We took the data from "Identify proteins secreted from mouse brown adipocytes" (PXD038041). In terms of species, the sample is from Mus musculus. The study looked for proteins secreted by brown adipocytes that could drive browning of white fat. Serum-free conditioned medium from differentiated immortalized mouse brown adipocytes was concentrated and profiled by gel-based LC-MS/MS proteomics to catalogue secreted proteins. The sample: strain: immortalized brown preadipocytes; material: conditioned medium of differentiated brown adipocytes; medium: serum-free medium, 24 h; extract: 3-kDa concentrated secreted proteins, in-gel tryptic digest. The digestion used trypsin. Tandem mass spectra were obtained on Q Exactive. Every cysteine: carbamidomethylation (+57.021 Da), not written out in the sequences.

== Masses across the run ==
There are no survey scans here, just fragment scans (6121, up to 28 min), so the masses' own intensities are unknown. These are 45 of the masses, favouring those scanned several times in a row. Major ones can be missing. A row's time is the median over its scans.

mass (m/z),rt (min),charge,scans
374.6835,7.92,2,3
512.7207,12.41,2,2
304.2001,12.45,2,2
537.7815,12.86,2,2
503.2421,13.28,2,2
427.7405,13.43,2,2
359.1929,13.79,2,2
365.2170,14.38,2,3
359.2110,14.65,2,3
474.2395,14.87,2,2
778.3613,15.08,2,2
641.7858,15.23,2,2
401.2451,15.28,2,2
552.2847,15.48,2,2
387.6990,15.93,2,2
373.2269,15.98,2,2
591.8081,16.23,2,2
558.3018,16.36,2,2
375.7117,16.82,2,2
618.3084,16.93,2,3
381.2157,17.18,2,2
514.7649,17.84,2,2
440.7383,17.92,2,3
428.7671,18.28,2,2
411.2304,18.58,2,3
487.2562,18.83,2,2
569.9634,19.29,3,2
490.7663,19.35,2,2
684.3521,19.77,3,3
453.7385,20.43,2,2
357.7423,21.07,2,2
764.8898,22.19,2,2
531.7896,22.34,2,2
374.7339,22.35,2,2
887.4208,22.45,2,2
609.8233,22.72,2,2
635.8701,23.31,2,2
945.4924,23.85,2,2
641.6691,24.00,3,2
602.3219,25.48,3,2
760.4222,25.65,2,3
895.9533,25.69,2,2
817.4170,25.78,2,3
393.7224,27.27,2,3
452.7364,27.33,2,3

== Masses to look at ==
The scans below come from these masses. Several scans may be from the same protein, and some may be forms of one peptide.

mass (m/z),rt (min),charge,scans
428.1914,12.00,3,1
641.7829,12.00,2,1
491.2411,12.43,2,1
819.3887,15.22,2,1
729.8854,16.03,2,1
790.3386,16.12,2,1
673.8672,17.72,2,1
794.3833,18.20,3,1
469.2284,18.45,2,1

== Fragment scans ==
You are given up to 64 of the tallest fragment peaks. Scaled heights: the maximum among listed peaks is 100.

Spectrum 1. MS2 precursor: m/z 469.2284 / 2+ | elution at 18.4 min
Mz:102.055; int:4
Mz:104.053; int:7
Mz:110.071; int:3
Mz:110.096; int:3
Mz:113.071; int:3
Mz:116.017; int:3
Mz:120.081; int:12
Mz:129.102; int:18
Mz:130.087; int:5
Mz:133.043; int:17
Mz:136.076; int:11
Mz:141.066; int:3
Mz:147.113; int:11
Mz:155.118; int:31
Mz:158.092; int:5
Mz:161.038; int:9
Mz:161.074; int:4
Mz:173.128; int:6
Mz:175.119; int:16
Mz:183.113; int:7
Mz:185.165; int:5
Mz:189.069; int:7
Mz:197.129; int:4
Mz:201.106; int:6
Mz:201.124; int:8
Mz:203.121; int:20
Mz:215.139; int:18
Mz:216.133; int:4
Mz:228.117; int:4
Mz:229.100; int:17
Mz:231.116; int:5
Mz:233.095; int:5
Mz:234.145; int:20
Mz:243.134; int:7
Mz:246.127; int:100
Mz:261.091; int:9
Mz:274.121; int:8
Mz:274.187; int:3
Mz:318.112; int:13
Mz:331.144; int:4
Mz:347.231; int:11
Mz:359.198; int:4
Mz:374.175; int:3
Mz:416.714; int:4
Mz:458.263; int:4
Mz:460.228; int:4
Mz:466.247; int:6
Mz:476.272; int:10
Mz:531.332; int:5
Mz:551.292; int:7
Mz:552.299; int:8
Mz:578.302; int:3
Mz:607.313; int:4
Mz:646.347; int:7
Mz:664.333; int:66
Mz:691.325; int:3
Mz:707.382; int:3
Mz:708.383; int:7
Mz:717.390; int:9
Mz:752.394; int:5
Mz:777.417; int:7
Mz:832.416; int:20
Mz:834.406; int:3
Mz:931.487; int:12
Annotation: 246.127 is a2, 664.333 is y6, 234.145 is y2, 215.139 is int. EL-CO, 129.102 is y1-H2O, 133.043 is a1, 318.112 is int. GME, 147.113 is y1, 347.231 is y3, 476.272 is y4, 261.091 is int. ME, 201.124 is int. LS, 274.121 is b2, 183.113 is int. LS-H2O, 189.069 is int. GM, 104.053 is M immonium, 243.134 is int. EL, 777.417 is y7, 173.128 is int. LS-CO, 233.095 is int. ME-CO, 130.087 is y1-NH3, 458.263 is y4-H2O, 460.228 is parent-H2O++, 331.144 is b3, 216.133 is y2-H2O, 102.055 is E immonium, 161.074 is int. GM-CO, 607.313 is y5, 374.175 is int. MEL
Likeliest peptide: CIGMELSK (very high)

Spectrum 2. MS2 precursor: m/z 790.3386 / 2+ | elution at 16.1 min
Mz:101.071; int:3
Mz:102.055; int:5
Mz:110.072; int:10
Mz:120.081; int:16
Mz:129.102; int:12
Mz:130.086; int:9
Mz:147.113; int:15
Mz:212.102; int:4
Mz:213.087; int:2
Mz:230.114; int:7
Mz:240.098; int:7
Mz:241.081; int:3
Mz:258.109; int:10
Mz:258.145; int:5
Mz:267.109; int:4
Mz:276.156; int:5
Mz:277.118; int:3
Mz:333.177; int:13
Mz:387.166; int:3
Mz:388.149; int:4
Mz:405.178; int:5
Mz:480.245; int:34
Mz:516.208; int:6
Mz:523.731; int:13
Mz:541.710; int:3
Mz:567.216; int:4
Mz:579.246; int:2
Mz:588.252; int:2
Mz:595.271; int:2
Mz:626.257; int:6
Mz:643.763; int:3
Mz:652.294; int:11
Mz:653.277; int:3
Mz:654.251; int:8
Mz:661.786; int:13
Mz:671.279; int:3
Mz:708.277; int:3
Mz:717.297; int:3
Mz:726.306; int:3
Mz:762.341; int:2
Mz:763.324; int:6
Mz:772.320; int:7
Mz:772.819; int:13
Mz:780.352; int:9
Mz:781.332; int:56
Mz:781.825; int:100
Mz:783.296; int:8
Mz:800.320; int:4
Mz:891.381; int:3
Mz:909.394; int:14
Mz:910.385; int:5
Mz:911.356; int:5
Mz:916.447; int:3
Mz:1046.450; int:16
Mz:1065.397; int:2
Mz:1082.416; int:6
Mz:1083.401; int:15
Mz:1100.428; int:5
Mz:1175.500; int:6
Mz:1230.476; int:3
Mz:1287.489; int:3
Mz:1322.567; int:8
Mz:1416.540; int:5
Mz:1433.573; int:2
Annotation: 781.825 is parent-NH3++, 781.332 is parent-H2O++, 480.245 is y4, 120.081 is F immonium, 1046.450 is y9, 1083.401 is b9-NH3, 147.113 is y1, 909.394 is y8, 523.731 is y9++, 333.177 is y3, 661.786 is y11++, 129.102 is y1-H2O, 652.294 is y6, 110.072 is H immonium, 258.109 is b2, 130.086 is y1-NH3, 780.352 is y7, 1322.567 is y11, 654.251 is b5-NH3, 783.296 is b6-NH3, 240.098 is b2-H2O, 230.114 is a2, 1082.416 is b9-H2O, 763.324 is y7-NH3, 1175.500 is y10, 516.208 is b4-H2O, 102.055 is E immonium, 911.356 is b7-NH3, 258.145 is y2-H2O, 1416.540 is b12-NH3, 405.178 is b3, 1100.428 is b9, 276.156 is y2, 800.320 is b6, 388.149 is b3-NH3, 267.109 is int. EH, 891.381 is y8-H2O, 277.118 is int. EF, 387.166 is b3-H2O, 1287.489 is b11-NH3, 643.763 is b11-H2O++, 726.306 is y12++, 671.279 is b5, 101.071 is a1, 708.277 is b12-H2O++, 541.710 is b9-H2O++, 241.081 is b2-NH3, 1230.476 is b10-NH3, 588.252 is y10++, 595.271 is y5, 579.246 is y10-H2O++, 762.341 is y7-H2O, 1433.573 is b12
Likeliest peptide: QEFEHEQGDFGEK (very high)

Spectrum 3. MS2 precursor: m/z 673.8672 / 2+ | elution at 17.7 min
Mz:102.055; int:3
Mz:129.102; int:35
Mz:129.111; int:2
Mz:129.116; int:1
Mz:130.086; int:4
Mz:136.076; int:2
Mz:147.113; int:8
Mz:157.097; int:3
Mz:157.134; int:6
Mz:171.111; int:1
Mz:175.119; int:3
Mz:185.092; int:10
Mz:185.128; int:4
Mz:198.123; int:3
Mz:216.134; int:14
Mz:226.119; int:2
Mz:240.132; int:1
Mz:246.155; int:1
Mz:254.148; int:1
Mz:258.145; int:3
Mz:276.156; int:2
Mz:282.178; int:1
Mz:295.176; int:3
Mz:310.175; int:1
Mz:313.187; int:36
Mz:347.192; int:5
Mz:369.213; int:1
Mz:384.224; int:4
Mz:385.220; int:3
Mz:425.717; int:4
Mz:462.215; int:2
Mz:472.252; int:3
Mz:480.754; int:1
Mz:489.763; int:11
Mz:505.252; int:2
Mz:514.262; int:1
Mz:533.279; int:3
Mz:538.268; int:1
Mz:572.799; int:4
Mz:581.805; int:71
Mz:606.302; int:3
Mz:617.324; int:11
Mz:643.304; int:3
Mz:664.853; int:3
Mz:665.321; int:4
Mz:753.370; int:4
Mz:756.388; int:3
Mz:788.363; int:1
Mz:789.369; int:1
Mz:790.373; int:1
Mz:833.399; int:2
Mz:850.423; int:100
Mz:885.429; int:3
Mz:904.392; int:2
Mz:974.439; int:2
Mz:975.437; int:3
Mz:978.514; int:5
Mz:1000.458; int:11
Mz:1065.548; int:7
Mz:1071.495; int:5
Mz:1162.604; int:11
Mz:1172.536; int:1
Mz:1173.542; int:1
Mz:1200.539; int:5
Annotation: 850.423 is y7, 581.805 is y10++, 313.187 is int. PSK, 216.134 is int. SK, 1162.604 is y10, 617.324 is y11++, 489.763 is y8++, 185.092 is int. PS, 1065.548 is y9, 157.134 is a2, 978.514 is y8, 753.370 is y6, 185.128 is b2, 572.799 is y10-H2O++, 425.717 is y7++, 384.224 is int. APSK, 295.176 is int. PSK-H2O, 533.279 is y9++, 175.119 is y1, 606.302 is y5, 157.097 is int. PS-CO, 198.123 is int. SK-H2O, 833.399 is y7-NH3, 505.252 is y4, 480.754 is y8-H2O++, 282.178 is b3, 369.213 is b4
Likeliest peptide: LAPSKPFTGCIR (very high)

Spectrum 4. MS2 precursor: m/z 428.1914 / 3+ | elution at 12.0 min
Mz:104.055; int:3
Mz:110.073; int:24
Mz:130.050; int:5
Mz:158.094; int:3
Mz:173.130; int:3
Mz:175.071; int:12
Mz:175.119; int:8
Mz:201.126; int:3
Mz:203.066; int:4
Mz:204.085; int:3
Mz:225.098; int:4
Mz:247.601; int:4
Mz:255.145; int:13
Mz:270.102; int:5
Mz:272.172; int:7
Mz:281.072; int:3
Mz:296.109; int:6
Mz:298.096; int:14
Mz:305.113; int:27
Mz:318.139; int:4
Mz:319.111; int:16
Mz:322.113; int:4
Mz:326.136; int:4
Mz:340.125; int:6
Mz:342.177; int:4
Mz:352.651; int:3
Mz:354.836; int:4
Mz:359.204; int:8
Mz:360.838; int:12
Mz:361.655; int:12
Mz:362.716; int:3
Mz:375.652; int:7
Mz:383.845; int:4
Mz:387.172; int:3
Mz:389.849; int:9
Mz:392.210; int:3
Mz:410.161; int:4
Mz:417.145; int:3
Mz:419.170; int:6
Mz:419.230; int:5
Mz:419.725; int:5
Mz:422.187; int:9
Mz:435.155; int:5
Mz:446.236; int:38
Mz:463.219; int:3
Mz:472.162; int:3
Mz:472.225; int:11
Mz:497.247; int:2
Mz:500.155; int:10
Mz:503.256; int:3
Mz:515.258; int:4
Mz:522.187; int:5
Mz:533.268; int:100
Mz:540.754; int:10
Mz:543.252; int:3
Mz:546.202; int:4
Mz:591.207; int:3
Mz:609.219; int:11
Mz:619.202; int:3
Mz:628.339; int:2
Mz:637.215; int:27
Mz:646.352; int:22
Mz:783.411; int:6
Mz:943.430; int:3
Annotation: 533.268 is y5, 446.236 is y4, 637.215 is b5, 110.073 is H immonium, 646.352 is y6, 319.111 is b5++, 298.096 is int. HC, 255.145 is y2-NH3, 360.838 is y9+++, 175.071 is a2, 472.225 is y8++, 609.219 is a5, 500.155 is b4, 540.754 is y9++, 422.187 is parent-H2O+++, 389.849 is y10+++, 359.204 is y3, 175.119 is y1, 375.652 is b6++, 272.172 is y2, 783.411 is y7, 419.170 is b7++, 340.125 is b3, 522.187 is int. SHCH, 435.155 is int. HCH, 270.102 is int. HC-CO, 225.098 is int. SH, 203.066 is b2, 515.258 is y5-H2O, 342.177 is y3-NH3, 322.113 is b3-H2O, 410.161 is b7-H2O++, 619.202 is b5-H2O, 463.219 is y8-H2O++, 472.162 is a4, 392.210 is y7++, 158.094 is y1-NH3, 628.339 is y6-H2O
Likeliest peptide: DSHCHLSSSPR (very high)

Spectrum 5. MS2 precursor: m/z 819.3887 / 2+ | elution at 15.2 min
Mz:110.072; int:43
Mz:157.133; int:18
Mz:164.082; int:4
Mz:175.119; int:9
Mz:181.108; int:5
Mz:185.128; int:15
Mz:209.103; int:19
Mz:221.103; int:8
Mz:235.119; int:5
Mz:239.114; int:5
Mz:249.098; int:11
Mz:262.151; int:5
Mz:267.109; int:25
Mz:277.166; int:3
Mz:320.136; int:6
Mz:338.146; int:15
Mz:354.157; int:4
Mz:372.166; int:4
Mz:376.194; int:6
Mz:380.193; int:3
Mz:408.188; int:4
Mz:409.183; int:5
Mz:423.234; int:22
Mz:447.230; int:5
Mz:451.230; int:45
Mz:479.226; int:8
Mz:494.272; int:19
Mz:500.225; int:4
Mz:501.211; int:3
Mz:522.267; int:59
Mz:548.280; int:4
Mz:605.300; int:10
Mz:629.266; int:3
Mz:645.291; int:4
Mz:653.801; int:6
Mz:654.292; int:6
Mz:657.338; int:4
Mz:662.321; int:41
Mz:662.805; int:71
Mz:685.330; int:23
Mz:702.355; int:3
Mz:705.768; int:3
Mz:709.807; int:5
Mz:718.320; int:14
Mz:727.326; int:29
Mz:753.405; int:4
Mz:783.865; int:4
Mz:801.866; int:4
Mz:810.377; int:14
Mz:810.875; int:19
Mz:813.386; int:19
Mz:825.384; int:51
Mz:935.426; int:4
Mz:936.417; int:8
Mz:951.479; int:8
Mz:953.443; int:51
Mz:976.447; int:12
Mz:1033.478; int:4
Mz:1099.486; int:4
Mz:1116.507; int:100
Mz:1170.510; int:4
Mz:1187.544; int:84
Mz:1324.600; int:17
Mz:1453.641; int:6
Annotation: 1116.507 is y10, 1187.544 is y11, 662.805 is y12++, 522.267 is b5, 825.384 is y8, 953.443 is y9, 451.230 is b4, 110.072 is H immonium, 662.321 is y7, 727.326 is y13++, 267.109 is int. EH, 685.330 is b6, 423.234 is a4, 810.875 is parent-NH3++, 813.386 is b7, 494.272 is a5, 209.103 is int. HA, 157.133 is a2, 1324.600 is y12, 185.128 is b2, 338.146 is int. EHA, 718.320 is y13-H2O++, 810.377 is parent-H2O++, 976.447 is b8, 249.098 is int. EH-H2O, 605.300 is y6, 175.119 is y1, 936.417 is y9-NH3, 653.801 is y12-H2O++, 376.194 is y3, 654.292 is y12-NH3++, 1453.641 is y13, 320.136 is int. EHA-H2O, 447.230 is y4, 181.108 is int. HA-CO, 262.151 is y2, 239.114 is int. EH-CO, 500.225 is int. HAYQ, 657.338 is a6, 1170.510 is y11-NH3, 783.865 is y14++, 1033.478 is b9, 935.426 is y9-H2O, 548.280 is y5, 1099.486 is y10-NH3, 645.291 is y7-NH3, 372.166 is int. HAY, 380.193 is int. IEH, 501.211 is int. EHAY
Likeliest peptide: AIEHAYQYGGTANSR (very high)

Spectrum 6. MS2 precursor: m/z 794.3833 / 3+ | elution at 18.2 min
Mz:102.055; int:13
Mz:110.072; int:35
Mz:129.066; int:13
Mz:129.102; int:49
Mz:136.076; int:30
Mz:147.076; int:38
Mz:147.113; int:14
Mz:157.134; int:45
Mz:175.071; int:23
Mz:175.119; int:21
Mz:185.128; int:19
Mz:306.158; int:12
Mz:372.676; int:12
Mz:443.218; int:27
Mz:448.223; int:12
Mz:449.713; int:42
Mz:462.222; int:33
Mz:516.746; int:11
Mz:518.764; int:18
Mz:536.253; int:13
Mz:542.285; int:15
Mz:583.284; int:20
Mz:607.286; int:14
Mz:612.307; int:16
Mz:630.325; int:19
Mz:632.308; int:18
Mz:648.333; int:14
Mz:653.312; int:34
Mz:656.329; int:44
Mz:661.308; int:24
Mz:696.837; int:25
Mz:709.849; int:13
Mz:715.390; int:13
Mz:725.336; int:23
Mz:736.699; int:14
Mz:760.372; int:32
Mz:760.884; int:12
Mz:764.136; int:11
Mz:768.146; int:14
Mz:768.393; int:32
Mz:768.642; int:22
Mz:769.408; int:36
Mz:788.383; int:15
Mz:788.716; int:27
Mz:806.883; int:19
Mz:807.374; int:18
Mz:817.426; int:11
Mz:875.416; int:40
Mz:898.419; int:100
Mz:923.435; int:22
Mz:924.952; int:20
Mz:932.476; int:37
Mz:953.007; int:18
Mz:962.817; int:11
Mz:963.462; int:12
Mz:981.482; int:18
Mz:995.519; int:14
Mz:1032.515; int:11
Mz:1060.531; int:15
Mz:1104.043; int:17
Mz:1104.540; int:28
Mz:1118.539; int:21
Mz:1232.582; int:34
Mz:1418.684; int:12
Annotation: 656.329 is y5, 875.416 is y15++, 147.076 is a2, 932.476 is y7, 769.408 is y6, 110.072 is H immonium, 1232.582 is y10, 136.076 is Y immonium, 1104.540 is y20++ M+1, 788.716 is parent-NH3+++, 443.218 is y3, 175.071 is b2, 725.336 is b15++, 1118.539 is y9, 175.119 is y1, 924.952 is y16++, 632.308 is b13++, 1104.043 is y20++, 542.285 is y4, 788.383 is parent-H2O+++, 1060.531 is y19++, 709.849 is y12++, 102.055 is E immonium, 306.158 is y2, 963.462 is b10, 1418.684 is y12, 516.746 is b11-H2O++
Likeliest peptide: SSSGTLVHGHSVNGEYLNVHMR (very high)

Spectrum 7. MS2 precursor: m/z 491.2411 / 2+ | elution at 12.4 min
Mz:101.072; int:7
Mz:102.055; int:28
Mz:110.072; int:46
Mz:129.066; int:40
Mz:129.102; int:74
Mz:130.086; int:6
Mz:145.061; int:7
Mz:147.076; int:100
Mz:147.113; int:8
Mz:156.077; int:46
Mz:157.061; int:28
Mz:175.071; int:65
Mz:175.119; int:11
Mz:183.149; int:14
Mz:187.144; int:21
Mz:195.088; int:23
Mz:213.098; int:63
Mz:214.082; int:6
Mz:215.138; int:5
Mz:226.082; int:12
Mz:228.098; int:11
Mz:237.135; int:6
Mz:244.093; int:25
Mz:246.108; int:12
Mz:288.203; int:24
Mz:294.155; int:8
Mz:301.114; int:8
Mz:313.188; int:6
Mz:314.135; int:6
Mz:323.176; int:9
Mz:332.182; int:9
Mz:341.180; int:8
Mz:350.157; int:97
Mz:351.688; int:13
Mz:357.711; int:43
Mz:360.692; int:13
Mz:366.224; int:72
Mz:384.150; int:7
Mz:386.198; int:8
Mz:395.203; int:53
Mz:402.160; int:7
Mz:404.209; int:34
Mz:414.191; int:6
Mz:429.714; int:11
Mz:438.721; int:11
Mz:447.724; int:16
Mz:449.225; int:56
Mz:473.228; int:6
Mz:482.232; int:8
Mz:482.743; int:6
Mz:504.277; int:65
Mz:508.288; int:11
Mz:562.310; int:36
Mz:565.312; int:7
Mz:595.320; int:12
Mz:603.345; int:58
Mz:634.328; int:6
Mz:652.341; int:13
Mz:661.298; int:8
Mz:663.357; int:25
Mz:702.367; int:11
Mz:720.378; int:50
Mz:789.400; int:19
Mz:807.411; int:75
Against scan 6, the neutral mass is about 1399.66 Da lighter. The peaks in common include scan 6's b2. Moved by the same mass, divided by the ion's charge: that scan's y19++ to 360.692 (y7++ here), y20++ to 404.209 (y8++ here).
Annotation: 147.076 is a2, 350.157 is y3, 807.411 is y8, 175.071 is b2, 213.098 is y2, 449.225 is y4, 395.203 is y8-H2O++, 720.378 is y7, 110.072 is H immonium, 156.077 is y1, 562.310 is y5, 404.209 is y8++, 157.061 is b2-H2O, 244.093 is b3-H2O, 663.357 is y6, 195.088 is y2-H2O, 187.144 is int. TL-CO, 789.400 is y8-H2O, 447.724 is y9++, 360.692 is y7++, 351.688 is y7-H2O++, 246.108 is int. SGT, 228.098 is int. SGT-H2O, 438.721 is y9-H2O++, 702.367 is y7-H2O, 323.176 is y6-H2O++, 332.182 is y6++, 294.155 is int. VHG, 482.232 is parent-H2O++, 301.114 is b4-H2O, 145.061 is int. SG, 402.160 is b5-H2O, 237.135 is int. VH, 215.138 is int. TL
Likeliest peptide: SSSGTLVHGH (very high)

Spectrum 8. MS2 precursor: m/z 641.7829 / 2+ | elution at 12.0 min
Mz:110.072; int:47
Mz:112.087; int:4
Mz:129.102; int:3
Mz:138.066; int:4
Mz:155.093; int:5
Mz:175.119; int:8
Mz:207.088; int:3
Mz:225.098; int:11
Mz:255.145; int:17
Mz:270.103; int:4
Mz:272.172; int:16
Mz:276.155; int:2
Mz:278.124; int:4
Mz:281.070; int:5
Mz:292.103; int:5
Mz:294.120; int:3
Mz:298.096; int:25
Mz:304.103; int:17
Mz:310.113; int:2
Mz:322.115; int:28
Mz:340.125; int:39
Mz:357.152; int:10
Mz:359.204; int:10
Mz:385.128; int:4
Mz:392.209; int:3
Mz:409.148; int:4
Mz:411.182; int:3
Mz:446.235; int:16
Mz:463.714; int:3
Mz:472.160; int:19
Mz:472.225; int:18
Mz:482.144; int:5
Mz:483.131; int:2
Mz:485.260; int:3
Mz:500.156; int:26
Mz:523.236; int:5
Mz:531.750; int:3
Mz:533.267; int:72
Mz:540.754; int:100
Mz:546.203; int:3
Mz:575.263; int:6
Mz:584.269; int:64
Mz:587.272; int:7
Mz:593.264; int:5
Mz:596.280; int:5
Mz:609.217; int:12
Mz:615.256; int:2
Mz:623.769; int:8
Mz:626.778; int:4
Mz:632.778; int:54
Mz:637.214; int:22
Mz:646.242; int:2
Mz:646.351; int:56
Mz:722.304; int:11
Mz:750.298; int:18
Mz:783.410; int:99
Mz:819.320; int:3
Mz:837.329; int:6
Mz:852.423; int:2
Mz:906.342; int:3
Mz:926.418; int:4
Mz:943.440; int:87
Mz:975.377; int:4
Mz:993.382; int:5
The same neutral mass as scan 4, in a different charge state and at about the same time. Recurring here: that scan's y3, y4, y5, y6, y7, y7++, y8++ and y9++.
Annotation: 540.754 is y9++, 783.410 is y7, 943.440 is y8, 533.267 is y5, 584.269 is y10++, 646.351 is y6, 632.778 is parent-H2O++, 110.072 is H immonium, 340.125 is b3, 322.115 is b3-H2O, 500.156 is b4, 298.096 is int. HC, 637.214 is b5, 472.160 is a4, 750.298 is b6, 472.225 is y8++, 255.145 is y2-NH3, 446.235 is y4, 272.172 is y2, 609.217 is a5, 225.098 is int. SH, 722.304 is a6, 359.204 is y3, 175.119 is y1, 575.263 is y10-H2O++, 837.329 is b7, 482.144 is b4-H2O, 993.382 is b9-H2O, 385.128 is int. SHC, 112.087 is R-NH3 immonium, 270.103 is int. HC-CO, 926.418 is y8-NH3, 411.182 is int. CHL, 819.320 is b7-H2O, 392.209 is y7++, 207.088 is int. SH-H2O, 463.714 is y8-NH3++, 531.750 is y9-H2O++
Likeliest peptide: DSHCHLSSSPR (very high)

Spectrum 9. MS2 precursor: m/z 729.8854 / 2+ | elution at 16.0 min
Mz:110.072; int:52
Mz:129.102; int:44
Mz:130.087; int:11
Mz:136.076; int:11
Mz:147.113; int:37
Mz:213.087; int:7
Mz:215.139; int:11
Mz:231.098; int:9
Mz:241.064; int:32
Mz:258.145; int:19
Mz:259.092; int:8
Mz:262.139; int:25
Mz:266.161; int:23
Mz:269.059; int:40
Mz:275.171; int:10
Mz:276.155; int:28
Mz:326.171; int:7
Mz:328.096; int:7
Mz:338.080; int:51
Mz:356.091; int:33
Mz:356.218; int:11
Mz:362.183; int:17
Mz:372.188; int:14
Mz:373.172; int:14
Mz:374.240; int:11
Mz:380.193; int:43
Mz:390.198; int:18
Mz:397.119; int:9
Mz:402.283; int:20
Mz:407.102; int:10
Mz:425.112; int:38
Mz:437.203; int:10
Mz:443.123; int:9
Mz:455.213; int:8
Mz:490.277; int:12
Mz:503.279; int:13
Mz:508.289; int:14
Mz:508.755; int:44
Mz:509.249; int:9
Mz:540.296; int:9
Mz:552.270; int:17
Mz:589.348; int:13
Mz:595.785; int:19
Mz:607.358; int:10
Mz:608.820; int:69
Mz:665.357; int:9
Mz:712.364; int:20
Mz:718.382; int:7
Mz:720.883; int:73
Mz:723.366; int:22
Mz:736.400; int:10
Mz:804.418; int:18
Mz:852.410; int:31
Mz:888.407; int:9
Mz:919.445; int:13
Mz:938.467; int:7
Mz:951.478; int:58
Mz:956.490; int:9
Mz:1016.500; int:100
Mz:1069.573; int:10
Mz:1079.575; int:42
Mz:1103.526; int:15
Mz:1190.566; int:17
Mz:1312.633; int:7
Annotation: 720.883 is parent-H2O++, 608.820 is y10++, 951.478 is y8, 110.072 is H immonium, 129.102 is y1-H2O, 380.193 is b3, 1079.575 is y9, 147.113 is y1, 852.410 is y7, 262.139 is y2, 266.161 is int. HK, 723.366 is y6, 390.198 is y3, 362.183 is y6++, 508.289 is b4, 373.172 is y3-NH3, 372.188 is y3-H2O, 589.348 is b5-H2O, 503.279 is y4, 490.277 is b4-H2O, 130.087 is y1-NH3, 215.139 is a2, 136.076 is Y immonium, 1069.573 is b9, 607.358 is b5, 736.400 is b6, 665.357 is y11++, 540.296 is y9++, 956.490 is b8, 938.467 is b8-H2O, 718.382 is b6-H2O
Likeliest peptide: ELHKVEGYIQDK (very high)

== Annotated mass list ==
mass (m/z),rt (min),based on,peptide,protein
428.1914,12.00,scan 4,DSHCHLSSSPR,Lama4
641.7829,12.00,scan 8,DSHCHLSSSPR,Lama4
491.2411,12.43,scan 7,SSSGTLVHGH,Lama4
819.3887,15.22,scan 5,AIEHAYQYGGTANSR,Lama4
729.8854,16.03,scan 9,ELHKVEGYIQDK,Osbpl1a
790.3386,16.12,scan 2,QEFEHEQGDFGEK,Lama4
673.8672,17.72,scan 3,LAPSKPFTGCIR,Lama4
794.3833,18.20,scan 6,SSSGTLVHGHSVNGEYLNVHMR,Lama4
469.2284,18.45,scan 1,CIGMELSK,Osbpl1a

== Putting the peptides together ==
- Scans 1 and 9: 2 peptides of Oxysterol-binding protein-related protein 1 (Osbpl1a, Q91XL9). These scans cover residues 556-563 and 752-763 of its 950 residues.
- Scans 2, 3, 4, 5, 6, 7 and 8: 6 peptides of Laminin subunit alpha-4 (Lama4, P97927). These scans cover residues 1447-1485, 1673-1694 and 1776-1787 of its 1816 residues.